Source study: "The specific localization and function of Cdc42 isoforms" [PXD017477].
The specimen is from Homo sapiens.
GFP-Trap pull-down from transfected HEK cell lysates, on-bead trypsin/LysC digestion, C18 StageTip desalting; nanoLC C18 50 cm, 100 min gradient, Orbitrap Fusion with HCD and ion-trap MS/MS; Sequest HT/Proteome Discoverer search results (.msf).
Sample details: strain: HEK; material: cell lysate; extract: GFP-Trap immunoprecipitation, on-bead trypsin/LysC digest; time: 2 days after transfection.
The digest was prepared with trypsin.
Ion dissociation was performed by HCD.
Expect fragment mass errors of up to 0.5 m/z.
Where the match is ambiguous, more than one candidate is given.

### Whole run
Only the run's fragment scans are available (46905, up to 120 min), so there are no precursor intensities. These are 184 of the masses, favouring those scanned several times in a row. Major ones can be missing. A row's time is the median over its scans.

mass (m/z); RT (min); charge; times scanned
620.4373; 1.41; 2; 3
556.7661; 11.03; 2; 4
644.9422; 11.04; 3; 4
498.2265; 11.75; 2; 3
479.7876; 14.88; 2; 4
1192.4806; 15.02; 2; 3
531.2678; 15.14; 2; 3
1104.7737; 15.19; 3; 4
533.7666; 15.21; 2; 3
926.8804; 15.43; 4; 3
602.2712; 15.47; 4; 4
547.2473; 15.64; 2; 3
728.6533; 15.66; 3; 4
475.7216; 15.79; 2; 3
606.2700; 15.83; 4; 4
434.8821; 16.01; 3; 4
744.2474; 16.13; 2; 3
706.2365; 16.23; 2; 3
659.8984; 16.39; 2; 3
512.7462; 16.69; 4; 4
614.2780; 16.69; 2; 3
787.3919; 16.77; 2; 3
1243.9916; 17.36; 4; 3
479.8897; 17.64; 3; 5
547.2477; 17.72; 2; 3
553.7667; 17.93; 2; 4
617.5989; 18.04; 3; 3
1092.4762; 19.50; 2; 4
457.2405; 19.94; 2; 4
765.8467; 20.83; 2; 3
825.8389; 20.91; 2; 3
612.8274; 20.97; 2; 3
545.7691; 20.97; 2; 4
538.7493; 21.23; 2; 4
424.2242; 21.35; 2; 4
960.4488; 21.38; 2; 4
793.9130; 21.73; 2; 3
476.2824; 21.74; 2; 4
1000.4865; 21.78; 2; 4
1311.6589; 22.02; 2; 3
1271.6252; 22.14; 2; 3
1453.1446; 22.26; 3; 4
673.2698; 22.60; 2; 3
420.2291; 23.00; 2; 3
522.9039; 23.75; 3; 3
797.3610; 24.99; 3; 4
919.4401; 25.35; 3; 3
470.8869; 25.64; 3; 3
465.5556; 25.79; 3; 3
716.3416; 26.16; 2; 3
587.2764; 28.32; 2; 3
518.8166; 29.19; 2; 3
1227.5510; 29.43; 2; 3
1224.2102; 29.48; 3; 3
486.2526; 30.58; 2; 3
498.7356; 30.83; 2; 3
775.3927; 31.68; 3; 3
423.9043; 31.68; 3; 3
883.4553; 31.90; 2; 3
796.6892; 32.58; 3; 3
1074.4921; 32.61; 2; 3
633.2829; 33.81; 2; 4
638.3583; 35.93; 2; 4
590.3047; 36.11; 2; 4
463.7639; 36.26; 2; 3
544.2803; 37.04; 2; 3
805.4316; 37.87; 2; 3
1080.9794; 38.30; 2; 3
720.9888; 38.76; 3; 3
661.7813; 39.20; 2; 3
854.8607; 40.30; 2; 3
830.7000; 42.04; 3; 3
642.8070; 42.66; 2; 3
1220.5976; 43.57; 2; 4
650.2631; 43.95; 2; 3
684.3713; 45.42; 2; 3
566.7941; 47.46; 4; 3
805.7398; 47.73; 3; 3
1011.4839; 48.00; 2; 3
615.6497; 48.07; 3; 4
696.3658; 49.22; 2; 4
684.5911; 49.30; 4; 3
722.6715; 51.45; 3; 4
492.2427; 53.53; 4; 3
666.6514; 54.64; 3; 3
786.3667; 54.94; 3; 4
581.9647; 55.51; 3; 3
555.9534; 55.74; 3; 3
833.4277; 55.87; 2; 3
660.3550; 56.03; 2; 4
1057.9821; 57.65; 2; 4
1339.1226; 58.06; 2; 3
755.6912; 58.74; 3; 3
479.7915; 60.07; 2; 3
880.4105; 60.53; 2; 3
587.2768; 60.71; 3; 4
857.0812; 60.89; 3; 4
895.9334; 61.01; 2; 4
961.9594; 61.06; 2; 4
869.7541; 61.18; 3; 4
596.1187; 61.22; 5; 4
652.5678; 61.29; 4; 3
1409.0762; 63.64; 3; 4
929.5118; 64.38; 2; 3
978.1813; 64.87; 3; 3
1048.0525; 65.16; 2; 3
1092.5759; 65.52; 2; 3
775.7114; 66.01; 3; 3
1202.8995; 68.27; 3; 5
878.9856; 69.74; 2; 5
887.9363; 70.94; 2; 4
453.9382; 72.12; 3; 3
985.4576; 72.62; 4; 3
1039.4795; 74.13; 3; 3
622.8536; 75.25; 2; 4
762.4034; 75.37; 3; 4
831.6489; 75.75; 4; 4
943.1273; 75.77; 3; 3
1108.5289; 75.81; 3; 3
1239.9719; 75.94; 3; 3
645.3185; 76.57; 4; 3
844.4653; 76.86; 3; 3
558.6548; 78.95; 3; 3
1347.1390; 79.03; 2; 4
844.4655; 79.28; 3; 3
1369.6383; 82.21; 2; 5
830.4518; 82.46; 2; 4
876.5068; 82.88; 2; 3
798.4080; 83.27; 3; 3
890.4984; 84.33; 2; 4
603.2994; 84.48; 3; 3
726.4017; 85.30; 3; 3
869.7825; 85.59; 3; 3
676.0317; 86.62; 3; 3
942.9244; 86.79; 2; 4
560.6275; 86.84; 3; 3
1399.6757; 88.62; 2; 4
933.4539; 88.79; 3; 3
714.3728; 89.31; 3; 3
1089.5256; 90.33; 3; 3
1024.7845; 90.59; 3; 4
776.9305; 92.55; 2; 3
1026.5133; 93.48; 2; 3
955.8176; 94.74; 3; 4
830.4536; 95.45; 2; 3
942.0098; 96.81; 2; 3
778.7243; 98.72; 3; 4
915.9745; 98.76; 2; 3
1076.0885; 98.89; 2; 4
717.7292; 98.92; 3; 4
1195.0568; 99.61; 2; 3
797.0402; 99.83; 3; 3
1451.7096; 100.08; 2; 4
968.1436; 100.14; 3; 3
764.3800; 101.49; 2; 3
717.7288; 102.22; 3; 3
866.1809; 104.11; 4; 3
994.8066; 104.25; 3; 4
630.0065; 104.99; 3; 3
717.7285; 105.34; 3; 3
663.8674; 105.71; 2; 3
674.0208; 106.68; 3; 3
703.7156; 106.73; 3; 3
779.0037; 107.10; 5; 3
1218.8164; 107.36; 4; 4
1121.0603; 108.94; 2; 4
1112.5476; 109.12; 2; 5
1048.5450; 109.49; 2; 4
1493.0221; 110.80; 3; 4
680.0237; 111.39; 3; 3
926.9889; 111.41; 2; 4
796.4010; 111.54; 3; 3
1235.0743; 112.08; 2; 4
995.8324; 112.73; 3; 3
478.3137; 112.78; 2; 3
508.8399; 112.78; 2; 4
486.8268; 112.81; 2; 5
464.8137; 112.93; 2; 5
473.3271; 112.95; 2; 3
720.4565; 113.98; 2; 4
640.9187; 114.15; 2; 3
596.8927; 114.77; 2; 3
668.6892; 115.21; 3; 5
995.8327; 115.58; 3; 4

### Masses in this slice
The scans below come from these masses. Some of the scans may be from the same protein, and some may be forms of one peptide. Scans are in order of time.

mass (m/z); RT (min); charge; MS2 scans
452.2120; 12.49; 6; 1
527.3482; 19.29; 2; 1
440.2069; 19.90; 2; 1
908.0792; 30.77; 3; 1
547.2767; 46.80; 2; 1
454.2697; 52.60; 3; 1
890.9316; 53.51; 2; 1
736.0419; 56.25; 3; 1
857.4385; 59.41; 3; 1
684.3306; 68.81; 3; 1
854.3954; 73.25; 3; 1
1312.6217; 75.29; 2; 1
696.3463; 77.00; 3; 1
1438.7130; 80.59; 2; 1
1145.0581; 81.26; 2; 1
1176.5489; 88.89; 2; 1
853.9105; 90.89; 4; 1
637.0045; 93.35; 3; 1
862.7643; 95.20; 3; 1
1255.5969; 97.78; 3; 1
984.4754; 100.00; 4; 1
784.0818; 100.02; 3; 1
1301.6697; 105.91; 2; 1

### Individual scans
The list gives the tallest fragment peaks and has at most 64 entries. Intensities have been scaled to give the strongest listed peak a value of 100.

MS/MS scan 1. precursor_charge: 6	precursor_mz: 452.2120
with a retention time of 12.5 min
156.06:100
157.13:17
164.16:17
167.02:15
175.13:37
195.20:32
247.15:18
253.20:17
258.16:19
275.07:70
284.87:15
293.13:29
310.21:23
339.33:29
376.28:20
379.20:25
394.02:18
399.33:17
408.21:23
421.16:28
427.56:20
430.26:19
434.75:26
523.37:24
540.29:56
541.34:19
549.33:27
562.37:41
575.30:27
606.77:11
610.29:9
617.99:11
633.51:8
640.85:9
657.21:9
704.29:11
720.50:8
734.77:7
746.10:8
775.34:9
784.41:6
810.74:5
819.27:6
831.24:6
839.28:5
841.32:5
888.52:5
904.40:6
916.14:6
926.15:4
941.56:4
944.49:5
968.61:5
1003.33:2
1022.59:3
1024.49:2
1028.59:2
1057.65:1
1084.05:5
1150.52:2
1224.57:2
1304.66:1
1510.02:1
Top hit: GHDHRGPPPHEHRGHDGPGHGGGGHR picked at isotope +1
Probability correct: 0.99
Peak annotations: [(156.06, "b3^2"), (167.02, "a2"), (175.13, "y1"), (195.20, "b2"), (310.21, "b3"), (339.33, "y7^2"), (379.20, "b7^2"), (408.21, "y4-H2O"), (523.37, "y6-NH3 or b14^3"), (540.29, "y6"), (541.34, "y6 13C"), (575.30, "a5"), (746.10, "y15^2"), (775.34, "b14-H2O^2"), (784.41, "b14^2"), (810.74, "y16^2"), (831.24, "y9"), (888.52, "y10"), (1024.49, "y20^2")]

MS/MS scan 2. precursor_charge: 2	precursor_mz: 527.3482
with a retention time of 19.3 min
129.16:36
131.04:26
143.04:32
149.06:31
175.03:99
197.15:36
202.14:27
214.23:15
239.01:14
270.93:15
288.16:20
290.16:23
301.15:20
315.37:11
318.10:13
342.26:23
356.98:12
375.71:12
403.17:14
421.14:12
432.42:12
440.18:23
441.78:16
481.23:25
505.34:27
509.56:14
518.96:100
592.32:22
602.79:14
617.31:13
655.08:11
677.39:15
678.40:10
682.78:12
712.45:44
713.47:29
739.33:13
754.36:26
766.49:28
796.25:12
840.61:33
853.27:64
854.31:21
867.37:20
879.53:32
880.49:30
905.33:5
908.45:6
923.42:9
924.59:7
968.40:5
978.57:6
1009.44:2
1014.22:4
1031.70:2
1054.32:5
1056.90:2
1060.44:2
Top hit: GRKPTLILR
Probability correct: 0.95
Peak annotations: [(175.03, "y1"), (197.15, "b2-NH3"), (214.23, "b2"), (288.16, "y2"), (342.26, "b3"), (356.98, "y6^2"), (712.45, "y6"), (766.49, "b7"), (840.61, "y7"), (879.53, "b8"), (978.57, "y8-H2O")]

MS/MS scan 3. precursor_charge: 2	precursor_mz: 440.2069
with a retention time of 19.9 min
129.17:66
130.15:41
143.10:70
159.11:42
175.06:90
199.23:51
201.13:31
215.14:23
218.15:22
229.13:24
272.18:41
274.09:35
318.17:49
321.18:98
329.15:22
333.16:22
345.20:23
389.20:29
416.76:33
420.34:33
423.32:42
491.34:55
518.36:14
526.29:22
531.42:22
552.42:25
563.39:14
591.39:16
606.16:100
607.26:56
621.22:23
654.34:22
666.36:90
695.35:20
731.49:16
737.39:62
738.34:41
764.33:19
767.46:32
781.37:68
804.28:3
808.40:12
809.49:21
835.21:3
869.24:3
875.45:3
Top hit: AAMDAVCAK
Probability correct: 0.90
Peak annotations: [(129.17, "y1-H2O"), (143.10, "b2"), (218.15, "y2"), (274.09, "b3"), (321.18, "y3"), (389.20, "b4"), (420.34, "y4"), (491.34, "y5"), (606.16, "y6"), (737.39, "y7"), (808.40, "y8")]

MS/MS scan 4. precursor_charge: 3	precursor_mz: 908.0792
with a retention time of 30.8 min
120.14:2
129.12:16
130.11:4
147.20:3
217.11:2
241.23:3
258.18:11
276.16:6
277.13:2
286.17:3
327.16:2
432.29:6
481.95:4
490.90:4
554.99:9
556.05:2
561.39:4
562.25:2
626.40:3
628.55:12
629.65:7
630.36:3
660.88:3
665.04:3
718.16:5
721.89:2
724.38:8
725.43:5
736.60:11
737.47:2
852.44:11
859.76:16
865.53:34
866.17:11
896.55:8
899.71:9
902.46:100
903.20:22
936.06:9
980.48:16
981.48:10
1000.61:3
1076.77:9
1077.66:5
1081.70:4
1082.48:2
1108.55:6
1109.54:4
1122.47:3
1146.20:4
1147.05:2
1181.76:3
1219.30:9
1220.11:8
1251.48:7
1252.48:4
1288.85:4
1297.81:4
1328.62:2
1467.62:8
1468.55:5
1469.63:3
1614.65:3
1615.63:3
Top hit: EKLCYVALDSEQEMAM[+15.9949]AASSSSVEK
Probability correct: 0.45
Lower-ranked matches: EKLCYVALDSEQEM[+15.9949]AMAASSSSVEK (0.45)
Same sequence; the site is what is uncertain.
Peak annotations for the first candidate: [(129.12, "y1-H2O"), (147.20, "y1"), (241.23, "b2-NH3"), (258.18, "b2"), (276.16, "y2"), (626.40, "b11^2"), (736.60, "y14^2 or b6"), (865.53, "y9"), (1000.61, "b18^2"), (1251.48, "b11"), (1252.48, "b11 13C")]

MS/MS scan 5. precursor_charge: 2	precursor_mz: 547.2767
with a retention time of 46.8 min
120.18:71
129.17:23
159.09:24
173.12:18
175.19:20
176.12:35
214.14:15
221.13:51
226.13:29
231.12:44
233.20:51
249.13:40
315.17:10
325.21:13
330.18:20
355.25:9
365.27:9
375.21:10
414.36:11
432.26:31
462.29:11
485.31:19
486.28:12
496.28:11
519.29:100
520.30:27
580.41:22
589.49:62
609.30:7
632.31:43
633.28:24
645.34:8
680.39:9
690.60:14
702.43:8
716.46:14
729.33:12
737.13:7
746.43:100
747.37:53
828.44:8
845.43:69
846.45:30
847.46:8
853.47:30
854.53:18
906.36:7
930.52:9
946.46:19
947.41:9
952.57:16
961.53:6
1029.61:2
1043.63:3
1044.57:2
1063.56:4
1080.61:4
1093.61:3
Top hit: FTVNLSGCPR
Probability correct: 0.90
Peak annotations: [(175.19, "y1"), (221.13, "a2"), (231.12, "b2-H2O"), (249.13, "b2"), (330.18, "b3-H2O"), (375.21, "y3"), (414.36, "y8-H2O^2 or y4-H2O"), (432.26, "y4"), (462.29, "b4"), (519.29, "y5"), (520.30, "y5 13C"), (632.31, "y6"), (645.34, "b6-NH3"), (702.43, "b7-NH3"), (729.33, "y7-NH3"), (746.43, "y7"), (747.37, "y7 13C"), (828.44, "y8-NH3"), (845.43, "y8"), (846.45, "y8 13C"), (946.46, "y9"), (947.41, "y9 13C")]

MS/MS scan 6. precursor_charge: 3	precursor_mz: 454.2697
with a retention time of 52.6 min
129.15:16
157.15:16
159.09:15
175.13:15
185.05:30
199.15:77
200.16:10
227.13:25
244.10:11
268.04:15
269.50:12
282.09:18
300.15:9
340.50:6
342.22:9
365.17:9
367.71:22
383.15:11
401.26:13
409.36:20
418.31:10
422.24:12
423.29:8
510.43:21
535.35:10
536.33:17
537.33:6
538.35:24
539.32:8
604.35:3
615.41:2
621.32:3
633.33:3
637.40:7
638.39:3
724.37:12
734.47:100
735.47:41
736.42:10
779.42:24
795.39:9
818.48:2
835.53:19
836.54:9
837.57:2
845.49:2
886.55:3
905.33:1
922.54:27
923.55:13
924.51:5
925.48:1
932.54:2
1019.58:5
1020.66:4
Top hit: LLDPSTPVHILR
Probability correct: 0.99
Peak annotations: [(157.15, "y1-H2O"), (175.13, "y1"), (199.15, "a2"), (227.13, "b2"), (340.50, "y9^3"), (342.22, "b3"), (367.71, "y6^2"), (401.26, "y3"), (409.36, "y7-H2O^2"), (418.31, "y7^2"), (510.43, "y9^2"), (538.35, "y4"), (539.32, "y4 13C"), (615.41, "y11-H2O^2"), (637.40, "y5"), (638.39, "y5 13C"), (724.37, "b7"), (734.47, "y6"), (735.47, "y6 13C"), (835.53, "y7"), (836.54, "y7 13C"), (922.54, "y8"), (923.55, "y8 13C"), (1019.58, "y9"), (1020.66, "y9 13C")]

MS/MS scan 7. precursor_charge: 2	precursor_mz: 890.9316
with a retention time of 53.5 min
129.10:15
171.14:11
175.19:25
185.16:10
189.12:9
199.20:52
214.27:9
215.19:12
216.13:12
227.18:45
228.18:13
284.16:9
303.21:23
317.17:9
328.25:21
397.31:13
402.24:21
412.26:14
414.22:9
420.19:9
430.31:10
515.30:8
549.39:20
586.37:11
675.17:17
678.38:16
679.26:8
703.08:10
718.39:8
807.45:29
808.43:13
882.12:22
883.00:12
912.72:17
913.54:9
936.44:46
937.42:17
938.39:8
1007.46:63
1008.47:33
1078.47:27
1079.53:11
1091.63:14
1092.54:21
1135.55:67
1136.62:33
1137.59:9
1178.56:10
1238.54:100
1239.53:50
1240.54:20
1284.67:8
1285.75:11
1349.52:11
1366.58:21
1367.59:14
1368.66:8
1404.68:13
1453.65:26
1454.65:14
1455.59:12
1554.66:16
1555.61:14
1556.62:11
Top hit: LLTSQCGAAEEEFVQR
Probability correct: 0.90
Peak annotations: [(175.19, "y1"), (199.20, "a2"), (227.18, "b2"), (303.21, "y2"), (328.25, "b3"), (397.31, "b4-H2O"), (402.24, "y3"), (515.30, "a5"), (549.39, "y4"), (678.38, "y5"), (679.26, "y5 13C"), (807.45, "y6"), (808.43, "y6 13C"), (882.12, "parent-H2O^2"), (936.44, "y7"), (937.42, "y7 13C"), (1007.46, "y8"), (1008.47, "y8 13C"), (1078.47, "y9"), (1079.53, "y9 13C"), (1135.55, "y10"), (1136.62, "y10 13C"), (1238.54, "y11"), (1239.53, "y11 13C"), (1366.58, "y12"), (1367.59, "y12 13C"), (1453.65, "y13"), (1454.65, "y13 13C"), (1554.66, "y14"), (1555.61, "y14 13C")]

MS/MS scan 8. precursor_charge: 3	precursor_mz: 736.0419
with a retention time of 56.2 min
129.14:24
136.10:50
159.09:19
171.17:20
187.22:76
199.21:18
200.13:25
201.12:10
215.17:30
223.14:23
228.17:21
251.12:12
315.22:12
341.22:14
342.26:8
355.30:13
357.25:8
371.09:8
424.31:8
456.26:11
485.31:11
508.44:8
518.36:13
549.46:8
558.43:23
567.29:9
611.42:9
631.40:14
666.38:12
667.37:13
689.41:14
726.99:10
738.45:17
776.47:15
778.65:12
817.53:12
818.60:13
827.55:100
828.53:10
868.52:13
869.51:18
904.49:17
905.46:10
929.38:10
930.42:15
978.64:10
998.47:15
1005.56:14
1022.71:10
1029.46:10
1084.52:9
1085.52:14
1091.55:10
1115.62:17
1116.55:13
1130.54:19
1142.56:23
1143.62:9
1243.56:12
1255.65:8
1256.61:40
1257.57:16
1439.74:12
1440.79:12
Top hit: YSTTWKPLNPNSWLYHAK
Probability correct: 0.90
Peak annotations: [(129.14, "y1-H2O"), (136.10, "Y immonium"), (159.09, "W immonium"), (200.13, "y2-H2O"), (223.14, "a2"), (251.12, "b2"), (355.30, "y3"), (518.36, "y4"), (549.46, "y9-H2O^2"), (558.43, "y9^2"), (631.40, "y5"), (817.53, "y6"), (904.49, "y7"), (905.46, "y7 13C"), (978.64, "y16^2"), (1091.55, "b9"), (1115.62, "y9"), (1116.55, "y9 13C"), (1439.74, "y12"), (1440.79, "y12 13C")]

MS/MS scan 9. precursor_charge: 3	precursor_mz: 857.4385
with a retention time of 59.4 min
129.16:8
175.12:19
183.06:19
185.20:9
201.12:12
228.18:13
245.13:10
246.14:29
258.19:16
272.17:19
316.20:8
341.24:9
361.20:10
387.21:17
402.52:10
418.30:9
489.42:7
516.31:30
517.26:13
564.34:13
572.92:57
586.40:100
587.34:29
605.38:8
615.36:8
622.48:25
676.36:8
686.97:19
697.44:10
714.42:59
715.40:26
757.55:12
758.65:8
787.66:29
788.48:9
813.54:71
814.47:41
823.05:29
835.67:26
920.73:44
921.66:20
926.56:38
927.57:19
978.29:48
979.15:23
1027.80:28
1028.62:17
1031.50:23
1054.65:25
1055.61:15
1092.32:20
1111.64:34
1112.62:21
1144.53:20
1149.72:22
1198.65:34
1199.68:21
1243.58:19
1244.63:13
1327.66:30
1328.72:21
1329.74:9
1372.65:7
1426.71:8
Top hit: SQGQDLQEQLAEGCRLAQQLVQK
Probability correct: 0.85
Peak annotations: [(129.16, "y1-H2O"), (245.13, "a3"), (258.19, "y2-NH3"), (516.31, "b5"), (517.26, "b5 13C"), (615.36, "y5"), (622.48, "y11^2"), (686.97, "y12^2"), (757.55, "b7"), (813.54, "b15-H2O^2"), (978.29, "b18^2"), (1149.72, "y20^2"), (1198.65, "b11"), (1199.68, "b11 13C"), (1243.58, "y11"), (1244.63, "y11 13C"), (1327.66, "b12"), (1328.72, "b12 13C"), (1372.65, "y12"), (1426.71, "y13-NH3")]

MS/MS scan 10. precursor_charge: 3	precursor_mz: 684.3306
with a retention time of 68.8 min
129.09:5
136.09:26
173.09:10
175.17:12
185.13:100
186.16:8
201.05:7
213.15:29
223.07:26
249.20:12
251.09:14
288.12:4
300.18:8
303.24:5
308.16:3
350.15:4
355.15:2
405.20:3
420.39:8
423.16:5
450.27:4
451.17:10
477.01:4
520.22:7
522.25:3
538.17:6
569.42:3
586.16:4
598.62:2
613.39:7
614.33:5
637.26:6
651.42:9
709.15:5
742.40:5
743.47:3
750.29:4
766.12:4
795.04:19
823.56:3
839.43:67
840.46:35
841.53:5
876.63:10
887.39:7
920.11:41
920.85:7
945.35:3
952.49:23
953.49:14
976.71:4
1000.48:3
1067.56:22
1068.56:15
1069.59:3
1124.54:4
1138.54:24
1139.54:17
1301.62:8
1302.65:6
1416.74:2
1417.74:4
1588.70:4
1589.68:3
Top hit: VISYGDDYADLPEYFKR
Probability correct: 0.99
Peak annotations: [(136.09, "Y immonium"), (175.17, "y1"), (185.13, "a2"), (213.15, "b2"), (300.18, "b3"), (303.24, "y2"), (420.39, "y6^2"), (450.27, "y3"), (477.01, "y7^2"), (520.22, "b5"), (613.39, "y4"), (651.42, "y10^2 or y16^3"), (742.40, "y5"), (750.29, "b7"), (795.04, "y13^2"), (839.43, "y6"), (840.46, "y6 13C"), (876.63, "y14^2"), (920.11, "y15^2"), (952.49, "y7"), (953.49, "y7 13C"), (976.71, "y16^2"), (1067.56, "y8"), (1068.56, "y8 13C"), (1138.54, "y9"), (1139.54, "y9 13C"), (1301.62, "y10"), (1302.65, "y10 13C"), (1416.74, "y11"), (1588.70, "y13"), (1589.68, "y13 13C")]

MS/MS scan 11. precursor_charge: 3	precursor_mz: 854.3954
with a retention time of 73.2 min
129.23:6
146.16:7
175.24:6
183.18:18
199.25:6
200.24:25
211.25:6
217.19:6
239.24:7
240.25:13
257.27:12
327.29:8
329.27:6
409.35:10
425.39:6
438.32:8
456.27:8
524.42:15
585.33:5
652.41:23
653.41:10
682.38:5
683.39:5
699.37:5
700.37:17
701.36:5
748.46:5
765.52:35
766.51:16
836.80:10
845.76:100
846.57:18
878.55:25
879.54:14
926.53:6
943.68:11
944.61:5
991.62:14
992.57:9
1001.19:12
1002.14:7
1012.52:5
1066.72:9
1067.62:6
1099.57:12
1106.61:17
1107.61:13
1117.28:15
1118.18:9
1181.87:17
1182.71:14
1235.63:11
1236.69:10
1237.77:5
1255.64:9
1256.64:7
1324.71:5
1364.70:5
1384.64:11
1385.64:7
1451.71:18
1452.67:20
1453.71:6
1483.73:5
Top hit: AQETMDSLAMVEGVSSCQDLYRK
Probability correct: 0.90
Peak annotations: [(129.23, "y1-H2O"), (183.18, "b2-NH3"), (200.24, "b2"), (329.27, "b3"), (682.38, "b13^2"), (943.68, "y17^2"), (1001.19, "y18^2"), (1012.52, "y8"), (1066.72, "y19^2"), (1099.57, "y9"), (1117.28, "y20^2"), (1181.87, "y21^2"), (1255.64, "y11"), (1256.64, "y11 13C"), (1384.64, "y12"), (1385.64, "y12 13C"), (1483.73, "y13")]

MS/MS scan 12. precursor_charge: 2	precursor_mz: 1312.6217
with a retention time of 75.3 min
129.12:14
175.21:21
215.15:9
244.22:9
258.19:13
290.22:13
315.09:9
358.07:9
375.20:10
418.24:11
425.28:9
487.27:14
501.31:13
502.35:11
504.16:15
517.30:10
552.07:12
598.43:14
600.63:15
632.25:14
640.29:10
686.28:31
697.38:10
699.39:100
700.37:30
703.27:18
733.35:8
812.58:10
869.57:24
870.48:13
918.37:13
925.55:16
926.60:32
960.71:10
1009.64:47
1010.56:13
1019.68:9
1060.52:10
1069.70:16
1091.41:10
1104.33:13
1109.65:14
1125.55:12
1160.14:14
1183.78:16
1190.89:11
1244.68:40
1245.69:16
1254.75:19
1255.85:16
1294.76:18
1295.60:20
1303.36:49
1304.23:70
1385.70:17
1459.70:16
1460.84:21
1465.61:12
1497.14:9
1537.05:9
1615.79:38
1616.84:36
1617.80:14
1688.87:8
Top hit: QDMEQAMTSSEMANSLGLPALKDR picked at isotope +1
Probability correct: 0.90
Peak annotations: [(175.21, "y1"), (244.22, "b2"), (290.22, "y2"), (358.07, "b3-NH3"), (375.20, "b3"), (418.24, "y3"), (487.27, "b4-NH3"), (504.16, "b4"), (632.25, "b5"), (686.28, "b6-NH3"), (699.39, "y6"), (700.37, "y6 13C"), (703.27, "b6"), (812.58, "y7"), (869.57, "y8"), (870.48, "y8 13C"), (918.37, "b8-NH3"), (1060.52, "y20^2"), (1069.70, "y10"), (1091.41, "b10-H2O"), (1183.78, "y11"), (1190.89, "y22^2"), (1254.75, "y12"), (1255.85, "y12 13C"), (1303.36, "parent-H2O^2"), (1385.70, "y13"), (1688.87, "y16")]

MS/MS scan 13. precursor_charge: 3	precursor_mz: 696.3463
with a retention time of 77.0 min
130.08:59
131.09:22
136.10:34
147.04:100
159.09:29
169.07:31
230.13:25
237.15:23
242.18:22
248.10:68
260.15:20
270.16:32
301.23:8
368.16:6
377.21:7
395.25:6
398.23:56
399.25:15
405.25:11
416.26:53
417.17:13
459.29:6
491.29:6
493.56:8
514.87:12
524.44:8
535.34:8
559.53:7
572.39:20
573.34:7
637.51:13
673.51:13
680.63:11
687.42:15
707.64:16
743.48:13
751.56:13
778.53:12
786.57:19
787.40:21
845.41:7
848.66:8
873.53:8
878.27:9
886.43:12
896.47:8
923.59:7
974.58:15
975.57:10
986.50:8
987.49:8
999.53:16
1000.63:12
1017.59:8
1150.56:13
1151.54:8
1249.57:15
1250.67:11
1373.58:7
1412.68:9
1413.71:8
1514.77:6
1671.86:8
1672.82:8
Top hit: SATYCEQLLQHVQAVPATQ
Probability correct: 0.90
Peak annotations: [(130.08, "y1-NH3"), (136.10, "Y immonium"), (147.04, "y1"), (159.09, "b2"), (230.13, "y2-H2O"), (242.18, "b3-H2O"), (248.10, "y2"), (260.15, "b3"), (301.23, "y3-H2O"), (395.25, "a4"), (398.23, "y4-H2O"), (405.25, "b4-H2O"), (416.26, "y4"), (417.17, "y4 13C"), (687.42, "b12^2"), (751.56, "b13^2"), (896.47, "b8"), (1373.58, "b12"), (1671.86, "b15"), (1672.82, "b15 13C")]

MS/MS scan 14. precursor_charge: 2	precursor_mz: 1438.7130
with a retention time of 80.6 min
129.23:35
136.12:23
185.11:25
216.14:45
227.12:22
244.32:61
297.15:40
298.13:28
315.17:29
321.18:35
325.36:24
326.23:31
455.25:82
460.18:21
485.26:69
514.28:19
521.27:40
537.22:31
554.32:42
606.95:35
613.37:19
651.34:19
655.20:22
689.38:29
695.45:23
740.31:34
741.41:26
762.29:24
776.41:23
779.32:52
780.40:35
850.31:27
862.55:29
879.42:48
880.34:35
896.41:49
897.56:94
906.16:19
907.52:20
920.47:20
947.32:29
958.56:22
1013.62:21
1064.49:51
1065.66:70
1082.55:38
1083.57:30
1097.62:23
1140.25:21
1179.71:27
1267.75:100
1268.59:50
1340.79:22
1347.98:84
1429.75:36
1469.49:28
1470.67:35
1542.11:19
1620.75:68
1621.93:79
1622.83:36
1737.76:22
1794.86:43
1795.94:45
Top hit: ALGTPNNEVWPEVESLQDYKNTFPK
Probability correct: 0.90
Peak annotations: [(129.23, "y1-H2O"), (136.12, "Y immonium"), (185.11, "b2"), (227.12, "y2-NH3"), (244.32, "y2"), (315.17, "a4"), (325.36, "b4-H2O"), (537.22, "b6-NH3"), (554.32, "b6"), (651.34, "b7-NH3"), (779.32, "b8-H2O"), (879.42, "b9-NH3"), (880.34, "b9-NH3 13C"), (896.41, "b9"), (897.56, "y7"), (1064.49, "b10-H2O"), (1065.66, "b10-NH3"), (1082.55, "b10"), (1083.57, "b10 13C"), (1179.71, "b11"), (1267.75, "y21^2"), (1340.79, "y11"), (1429.75, "parent-H2O^2"), (1469.49, "y12"), (1794.86, "y15"), (1795.94, "y15 13C")]

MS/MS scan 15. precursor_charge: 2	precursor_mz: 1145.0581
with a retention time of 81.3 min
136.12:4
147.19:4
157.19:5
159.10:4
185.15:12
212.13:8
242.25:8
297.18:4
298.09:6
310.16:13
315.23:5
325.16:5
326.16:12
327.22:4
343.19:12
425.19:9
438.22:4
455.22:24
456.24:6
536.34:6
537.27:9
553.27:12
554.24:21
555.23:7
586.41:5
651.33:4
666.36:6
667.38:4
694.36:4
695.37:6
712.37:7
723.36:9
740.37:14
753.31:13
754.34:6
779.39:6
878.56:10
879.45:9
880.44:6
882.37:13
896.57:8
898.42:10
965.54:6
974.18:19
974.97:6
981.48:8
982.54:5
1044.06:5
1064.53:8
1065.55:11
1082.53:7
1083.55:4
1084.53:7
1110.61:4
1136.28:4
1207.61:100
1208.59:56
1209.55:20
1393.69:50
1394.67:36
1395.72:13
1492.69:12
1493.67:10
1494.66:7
Relative to scan 14, this peptide measures about 587.31 Da lighter. Recurring here: that scan's b2, b6, b9 and b10. Moved by the same mass, divided by the ion's charge: that scan's y7 to 310.16 (y2 here), y11 to 753.31 (y6 here), y12 to 882.37 (y7 here), y15 to 1207.61 (y10 here), y21^2 to 974.18 (y16^2 here).
Top hit: ALGTPNNEVWPEVESLQDYK
Probability correct: 0.99
Peak annotations: [(136.12, "Y immonium"), (147.19, "y1"), (157.19, "a2"), (159.10, "W immonium"), (185.15, "b2"), (242.25, "b3"), (310.16, "y2"), (315.23, "a4"), (325.16, "b4-H2O"), (326.16, "b4-NH3"), (343.19, "b4"), (425.19, "y3"), (537.27, "b6-NH3"), (553.27, "y4"), (554.24, "b6"), (555.23, "b6 13C"), (651.33, "b7-NH3"), (666.36, "y5"), (753.31, "y6"), (754.34, "y6 13C"), (779.39, "b8-H2O"), (878.56, "b9-H2O"), (882.37, "y7"), (896.57, "b9"), (974.18, "y16^2"), (981.48, "y8"), (982.54, "y8 13C"), (1044.06, "y18-H2O^2"), (1064.53, "b10-H2O"), (1065.55, "b10-NH3"), (1082.53, "b10"), (1083.55, "b10 13C"), (1110.61, "y9"), (1136.28, "parent-H2O^2"), (1207.61, "y10"), (1208.59, "y10 13C"), (1393.69, "y11"), (1394.67, "y11 13C"), (1492.69, "y12"), (1493.67, "y12 13C")]

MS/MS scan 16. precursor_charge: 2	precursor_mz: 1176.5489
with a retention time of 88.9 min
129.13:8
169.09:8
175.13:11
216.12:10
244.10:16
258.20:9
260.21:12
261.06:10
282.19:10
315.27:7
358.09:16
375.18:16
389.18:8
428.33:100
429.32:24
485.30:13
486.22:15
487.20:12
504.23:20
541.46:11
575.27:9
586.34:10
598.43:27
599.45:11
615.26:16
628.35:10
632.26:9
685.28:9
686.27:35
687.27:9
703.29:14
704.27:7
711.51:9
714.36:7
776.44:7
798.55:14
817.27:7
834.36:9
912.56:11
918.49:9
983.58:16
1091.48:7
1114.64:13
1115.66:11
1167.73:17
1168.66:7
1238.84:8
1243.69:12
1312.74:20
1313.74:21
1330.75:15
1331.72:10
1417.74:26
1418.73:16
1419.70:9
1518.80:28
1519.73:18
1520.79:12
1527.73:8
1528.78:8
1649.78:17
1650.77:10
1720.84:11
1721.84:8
Top hit: QDMEQAMTSSEMANSLGLPALK
Probability correct: 0.99
Peak annotations: [(129.13, "y1-H2O"), (216.12, "a2"), (244.10, "b2"), (260.21, "y2"), (358.09, "b3-NH3"), (375.18, "b3"), (428.33, "y4"), (429.32, "y4 13C"), (486.22, "b4-H2O"), (504.23, "b4"), (541.46, "y5"), (598.43, "y6"), (599.45, "y6 13C"), (615.26, "b5-NH3"), (632.26, "b5"), (685.28, "b6-H2O"), (686.27, "b6-NH3"), (687.27, "b6-NH3 13C"), (703.29, "b6"), (704.27, "b6 13C"), (711.51, "y7"), (798.55, "y8"), (817.27, "b7-NH3"), (834.36, "b7"), (912.56, "y9"), (918.49, "b8-NH3"), (983.58, "y10"), (1091.48, "b10-H2O"), (1114.64, "y11"), (1115.66, "y11 13C"), (1167.73, "parent-H2O^2"), (1243.69, "y12"), (1312.74, "y13-H2O"), (1313.74, "y13-NH3"), (1330.75, "y13"), (1331.72, "y13 13C"), (1417.74, "y14"), (1418.73, "y14 13C"), (1518.80, "y15"), (1519.73, "y15 13C"), (1649.78, "y16"), (1650.77, "y16 13C"), (1720.84, "y17"), (1721.84, "y17 13C")]

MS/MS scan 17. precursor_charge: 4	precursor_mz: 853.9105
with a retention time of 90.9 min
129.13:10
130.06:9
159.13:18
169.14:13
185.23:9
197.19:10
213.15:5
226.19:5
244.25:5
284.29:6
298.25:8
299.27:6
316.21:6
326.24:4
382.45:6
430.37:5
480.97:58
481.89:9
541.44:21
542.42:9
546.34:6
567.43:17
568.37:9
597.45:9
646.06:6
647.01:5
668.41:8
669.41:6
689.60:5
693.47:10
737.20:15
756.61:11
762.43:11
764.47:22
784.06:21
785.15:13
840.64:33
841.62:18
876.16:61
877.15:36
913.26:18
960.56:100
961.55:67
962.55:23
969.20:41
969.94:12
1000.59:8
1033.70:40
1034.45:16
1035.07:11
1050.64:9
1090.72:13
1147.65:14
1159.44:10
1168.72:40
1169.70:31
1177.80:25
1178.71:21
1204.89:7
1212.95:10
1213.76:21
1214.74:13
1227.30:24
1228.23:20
Top hit: REEMTDDRAWYLIAWENSSVPVAFSHFR
Probability correct: 0.99
Peak annotations: [(129.13, "a1"), (159.13, "W immonium"), (480.97, "y8^2"), (646.06, "b10^2"), (689.60, "b16^3"), (693.47, "y5"), (756.61, "b18^3"), (762.43, "b6"), (764.47, "y6"), (784.06, "b12^2"), (840.64, "b13^2"), (876.16, "b14^2"), (960.56, "y8"), (961.55, "y8 13C"), (969.20, "b15^2"), (1000.59, "y25^3"), (1033.70, "b16^2"), (1090.72, "b17^2"), (1168.72, "b19-H2O^2"), (1177.80, "b19^2"), (1227.30, "b20^2")]

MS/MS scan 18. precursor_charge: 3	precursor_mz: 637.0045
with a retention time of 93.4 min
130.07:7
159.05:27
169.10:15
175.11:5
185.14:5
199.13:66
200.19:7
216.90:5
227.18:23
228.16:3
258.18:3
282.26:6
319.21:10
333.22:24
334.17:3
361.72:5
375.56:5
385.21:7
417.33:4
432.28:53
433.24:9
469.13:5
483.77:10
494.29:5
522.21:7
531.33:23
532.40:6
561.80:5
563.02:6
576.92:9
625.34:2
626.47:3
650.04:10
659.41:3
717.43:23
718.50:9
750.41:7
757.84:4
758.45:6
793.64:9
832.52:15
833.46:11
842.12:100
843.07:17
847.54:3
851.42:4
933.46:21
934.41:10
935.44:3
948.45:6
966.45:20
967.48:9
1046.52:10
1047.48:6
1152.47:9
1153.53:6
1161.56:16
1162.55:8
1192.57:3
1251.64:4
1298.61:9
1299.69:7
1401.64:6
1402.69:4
Top hit: ILPALCHDITDWVVGTR
Probability correct: 0.90
Peak annotations: [(159.05, "W immonium"), (175.11, "y1"), (199.13, "a2"), (227.18, "b2"), (258.18, "y2-H2O"), (333.22, "y3"), (432.28, "y4"), (433.24, "y4 13C"), (531.33, "y5"), (532.40, "y5 13C"), (650.04, "y11^2"), (717.43, "y6"), (718.50, "y6 13C"), (757.84, "y13^2"), (793.64, "y14^2"), (832.52, "y7"), (842.12, "y15^2"), (933.46, "y8"), (934.41, "y8 13C"), (1046.52, "y9"), (1047.48, "y9 13C"), (1161.56, "y10"), (1162.55, "y10 13C"), (1192.57, "b11"), (1298.61, "y11"), (1299.69, "y11 13C"), (1401.64, "y12"), (1402.69, "y12 13C")]

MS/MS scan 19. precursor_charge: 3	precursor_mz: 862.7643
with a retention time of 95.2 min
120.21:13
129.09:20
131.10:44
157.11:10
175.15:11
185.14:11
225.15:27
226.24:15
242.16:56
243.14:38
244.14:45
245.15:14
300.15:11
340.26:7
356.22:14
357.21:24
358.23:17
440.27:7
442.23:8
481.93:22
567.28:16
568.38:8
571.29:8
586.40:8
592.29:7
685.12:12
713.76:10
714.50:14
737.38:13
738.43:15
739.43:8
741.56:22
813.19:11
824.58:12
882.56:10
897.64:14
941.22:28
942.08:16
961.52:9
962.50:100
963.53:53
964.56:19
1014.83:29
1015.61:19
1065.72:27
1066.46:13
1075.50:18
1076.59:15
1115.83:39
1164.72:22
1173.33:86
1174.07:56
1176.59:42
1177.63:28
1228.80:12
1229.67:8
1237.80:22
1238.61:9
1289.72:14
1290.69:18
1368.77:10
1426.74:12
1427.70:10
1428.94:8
Top hit: LQDTTFSFGYHLTLPQANMVFR
Probability correct: 0.99
Peak annotations: [(120.21, "F immonium"), (157.11, "y1-H2O"), (175.15, "y1"), (225.15, "b2-NH3"), (242.16, "b2"), (340.26, "b3-NH3"), (357.21, "b3"), (440.27, "b4-H2O"), (481.93, "y8^2"), (713.76, "y12^2"), (737.38, "y6"), (813.19, "b14^2"), (897.64, "y15^2"), (941.22, "y16^2"), (962.50, "y8"), (963.53, "y8 13C"), (1014.83, "y17^2"), (1075.50, "y9"), (1076.59, "y9 13C"), (1115.83, "y19^2"), (1173.33, "y20^2"), (1176.59, "y10"), (1177.63, "y10 13C"), (1289.72, "y11"), (1426.74, "y12"), (1427.70, "y12 13C")]

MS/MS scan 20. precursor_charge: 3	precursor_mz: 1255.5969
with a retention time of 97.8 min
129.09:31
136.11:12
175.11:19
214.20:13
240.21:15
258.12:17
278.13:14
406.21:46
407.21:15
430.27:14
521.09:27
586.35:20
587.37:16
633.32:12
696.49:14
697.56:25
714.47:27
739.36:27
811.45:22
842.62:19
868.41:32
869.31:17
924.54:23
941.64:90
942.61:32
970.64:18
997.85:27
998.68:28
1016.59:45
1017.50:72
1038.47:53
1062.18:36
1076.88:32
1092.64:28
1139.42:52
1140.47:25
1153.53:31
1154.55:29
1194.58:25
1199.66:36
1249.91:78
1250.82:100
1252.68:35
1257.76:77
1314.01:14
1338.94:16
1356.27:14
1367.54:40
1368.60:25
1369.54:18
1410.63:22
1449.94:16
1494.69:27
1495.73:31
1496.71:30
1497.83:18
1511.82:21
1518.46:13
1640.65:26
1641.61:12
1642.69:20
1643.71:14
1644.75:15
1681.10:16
Top hit: [+42.0106]-AAPEERDLTQEQTEKLLQFQDLTGIESMDQCR
Probability correct: 0.90
Peak annotations: [(175.11, "y1"), (278.13, "y2"), (406.21, "y3"), (407.21, "y3 13C"), (521.09, "y4"), (696.49, "b6"), (739.36, "y6"), (811.45, "b7"), (868.41, "y7"), (869.31, "y7 13C"), (924.54, "b8"), (941.64, "b16^2"), (997.85, "b17^2"), (1038.47, "y9"), (1062.18, "b18^2"), (1139.42, "y10"), (1140.47, "y10 13C"), (1153.53, "b10"), (1194.58, "y30^3"), (1199.66, "b20^2"), (1249.91, "parent-H2O^3"), (1252.68, "y11"), (1314.01, "b22^2"), (1367.54, "y12"), (1368.60, "y12 13C"), (1410.63, "b12"), (1494.69, "b13-NH3"), (1495.73, "y13"), (1496.71, "y13 13C"), (1511.82, "b13"), (1640.65, "b14"), (1641.61, "b14 13C"), (1642.69, "y14"), (1643.71, "y14 13C")]

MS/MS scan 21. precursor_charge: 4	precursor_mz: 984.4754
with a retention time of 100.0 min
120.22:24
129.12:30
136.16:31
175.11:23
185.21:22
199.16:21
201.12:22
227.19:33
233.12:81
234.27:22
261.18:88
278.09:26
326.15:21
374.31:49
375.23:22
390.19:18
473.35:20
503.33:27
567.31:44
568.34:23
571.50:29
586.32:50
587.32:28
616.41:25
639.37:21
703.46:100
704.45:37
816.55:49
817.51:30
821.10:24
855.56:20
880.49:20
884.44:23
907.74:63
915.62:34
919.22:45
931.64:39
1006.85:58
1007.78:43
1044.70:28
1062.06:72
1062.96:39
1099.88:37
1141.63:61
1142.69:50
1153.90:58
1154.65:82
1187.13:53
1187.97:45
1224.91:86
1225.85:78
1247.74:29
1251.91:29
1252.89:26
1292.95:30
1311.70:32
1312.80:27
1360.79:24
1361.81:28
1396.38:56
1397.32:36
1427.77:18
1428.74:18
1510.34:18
Top hit: FLLVYLHGDDHQDSDEFCR[+0.9840]NTLCAPEVISLINTR
Probability correct: 0.30
Lower-ranked matches: FLLVYLHGDDHQDSDEFCRN[+0.9840]TLCAPEVISLINTR (0.20); FLLVYLHGDDHQ[+0.9840]DSDEFCRNTLCAPEVISLINTR (0.15); FLLVYLHGDDHQDSDEFCRNTLCAPEVISLINTR picked at isotope +1 (0.10)
Peak annotations for the first candidate: [(136.16, "Y immonium"), (175.11, "y1"), (233.12, "a2"), (261.18, "b2"), (374.31, "b3"), (390.19, "y3"), (473.35, "b4"), (503.33, "y4"), (571.50, "y10^2"), (616.41, "y5"), (703.46, "y6"), (704.45, "y6 13C"), (816.55, "y7"), (817.51, "y7 13C"), (821.10, "b14^2"), (915.62, "y8"), (1044.70, "y9"), (1141.63, "y10"), (1142.69, "y10 13C")]

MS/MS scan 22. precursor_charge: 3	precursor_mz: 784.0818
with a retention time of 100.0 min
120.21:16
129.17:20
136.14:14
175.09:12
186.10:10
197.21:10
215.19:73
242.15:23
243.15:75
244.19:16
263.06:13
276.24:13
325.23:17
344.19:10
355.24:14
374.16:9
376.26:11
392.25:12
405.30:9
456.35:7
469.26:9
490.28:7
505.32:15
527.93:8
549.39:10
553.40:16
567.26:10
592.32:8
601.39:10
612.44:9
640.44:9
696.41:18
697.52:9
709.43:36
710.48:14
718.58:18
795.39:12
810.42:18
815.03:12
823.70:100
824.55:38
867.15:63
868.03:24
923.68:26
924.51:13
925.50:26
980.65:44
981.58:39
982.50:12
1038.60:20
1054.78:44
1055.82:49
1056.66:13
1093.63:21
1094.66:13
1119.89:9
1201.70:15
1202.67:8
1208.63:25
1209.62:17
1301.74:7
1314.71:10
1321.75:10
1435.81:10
Top hit: LEFDLSPLNLDIGQVYKETR
Probability correct: 0.99
Peak annotations: [(120.21, "F immonium"), (136.14, "Y immonium"), (175.09, "y1"), (215.19, "a2"), (243.15, "b2"), (276.24, "y2"), (405.30, "y3"), (490.28, "y8^2"), (505.32, "b4"), (549.39, "y14^3"), (696.41, "y5"), (697.52, "y5 13C"), (709.43, "y12-H2O^2"), (718.58, "y12^2"), (795.39, "y6"), (823.70, "y14^2"), (867.15, "y15^2"), (923.68, "y16^2"), (980.65, "y8"), (1054.78, "y18^2"), (1093.63, "y9"), (1094.66, "y9 13C"), (1208.63, "y10"), (1209.62, "y10 13C"), (1321.75, "y11"), (1435.81, "y12")]

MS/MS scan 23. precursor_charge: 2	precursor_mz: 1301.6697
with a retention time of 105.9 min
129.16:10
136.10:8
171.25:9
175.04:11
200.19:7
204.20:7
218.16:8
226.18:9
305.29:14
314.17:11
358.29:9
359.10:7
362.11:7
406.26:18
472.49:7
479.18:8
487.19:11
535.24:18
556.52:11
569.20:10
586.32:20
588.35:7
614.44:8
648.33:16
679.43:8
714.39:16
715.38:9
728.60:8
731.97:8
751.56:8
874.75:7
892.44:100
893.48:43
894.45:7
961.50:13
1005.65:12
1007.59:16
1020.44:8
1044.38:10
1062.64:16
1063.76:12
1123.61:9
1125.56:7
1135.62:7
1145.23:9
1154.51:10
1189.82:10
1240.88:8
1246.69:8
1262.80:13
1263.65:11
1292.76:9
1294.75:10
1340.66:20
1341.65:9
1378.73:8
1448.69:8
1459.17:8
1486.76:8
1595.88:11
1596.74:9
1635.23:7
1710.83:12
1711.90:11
Top hit: VVDYTTAKEFADSLGIPFLETSAK
Probability correct: 0.99
Peak annotations: [(129.16, "y1-H2O"), (136.10, "Y immonium"), (171.25, "a2"), (200.19, "y2-H2O"), (218.16, "y2"), (305.29, "y3"), (314.17, "b3"), (406.26, "y4"), (535.24, "y5"), (648.33, "y6"), (679.43, "b6"), (714.39, "b13^2"), (892.44, "y8"), (893.48, "y8 13C"), (1005.65, "y9"), (1007.59, "b9"), (1062.64, "y10"), (1145.23, "y21^2"), (1154.51, "b10"), (1262.80, "y12"), (1263.65, "y12 13C"), (1292.76, "parent-H2O^2"), (1340.66, "b12"), (1341.65, "b12 13C"), (1448.69, "y14"), (1595.88, "y15"), (1596.74, "y15 13C"), (1710.83, "b16"), (1711.90, "b16 13C")]

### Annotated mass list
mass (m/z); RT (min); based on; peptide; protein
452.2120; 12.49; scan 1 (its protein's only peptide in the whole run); GHDHRGPPPHEHRGHDGPGHGGGGHR picked at isotope +1; PPP1R10 (rests on one peptide)
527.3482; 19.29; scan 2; GRKPTLILR; FHOD1
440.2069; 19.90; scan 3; AAMDAVCAK; NAA40
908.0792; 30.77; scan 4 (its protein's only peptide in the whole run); EKLCYVALDSEQEMAM[+15.9949]AASSSSVEK (site uncertain); POTEKP (rests on one peptide)
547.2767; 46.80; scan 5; FTVNLSGCPR; MCMBP
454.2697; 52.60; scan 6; LLDPSTPVHILR; DCAF16
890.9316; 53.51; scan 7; LLTSQCGAAEEEFVQR; MRPS9
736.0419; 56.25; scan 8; YSTTWKPLNPNSWLYHAK; DCAF16
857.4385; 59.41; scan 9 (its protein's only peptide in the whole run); SQGQDLQEQLAEGCRLAQQLVQK; NBPF12 (rests on one peptide)
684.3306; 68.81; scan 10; VISYGDDYADLPEYFKR; FAM118B
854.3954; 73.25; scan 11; AQETMDSLAMVEGVSSCQDLYRK; DNAAF5
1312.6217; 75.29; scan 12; QDMEQAMTSSEMANSLGLPALKDR picked at isotope +1; ARL1
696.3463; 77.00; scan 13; SATYCEQLLQHVQAVPATQ; DNAAF5
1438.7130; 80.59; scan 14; ALGTPNNEVWPEVESLQDYKNTFPK; CDK1
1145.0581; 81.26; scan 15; ALGTPNNEVWPEVESLQDYK; CDK1
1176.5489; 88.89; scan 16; QDMEQAMTSSEMANSLGLPALK; ARL1
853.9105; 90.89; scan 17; REEMTDDRAWYLIAWENSSVPVAFSHFR; NAA40
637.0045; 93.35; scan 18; ILPALCHDITDWVVGTR; DNAAF5
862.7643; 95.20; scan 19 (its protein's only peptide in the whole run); LQDTTFSFGYHLTLPQANMVFR; TOMM40L (rests on one peptide)
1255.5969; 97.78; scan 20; [+42.0106]-AAPEERDLTQEQTEKLLQFQDLTGIESMDQCR; FAF2
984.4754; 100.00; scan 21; FLLVYLHGDDHQDSDEFCR[+0.9840]NTLCAPEVISLINTR (only a guess); FAF2, if the peptide is right
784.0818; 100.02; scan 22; LEFDLSPLNLDIGQVYKETR; AASDHPPT
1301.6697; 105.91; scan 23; VVDYTTAKEFADSLGIPFLETSAK; RAB1A

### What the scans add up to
- Scans 3 and 17: 2 peptides of N-alpha-acetyltransferase 40 (NAA40, Q86UY6). These scans cover residues 20-28 and 98-125 of its 237 residues.
- Scans 6 and 8: 2 peptides of DDB1- and CUL4-associated factor 16 (DCAF16, Q9NXF7). These scans cover residues 62-91 of its 216 residues.
- Scans 11, 13 and 18: 3 peptides of Dynein axonemal assembly factor 5 (DNAAF5, Q86Y56). These scans cover residues 360-376, 539-561 and 837-855 of its 855 residues.
- Scans 12 and 16: 2 peptides of ADP-ribosylation factor-like protein 1 (ARL1, P40616). These scans cover residues 128-151 of its 181 residues.
- Scans 14 and 15: 2 peptides of Cyclin-dependent kinase 1 (CDK1, P06493). These scans cover residues 219-243 of its 297 residues.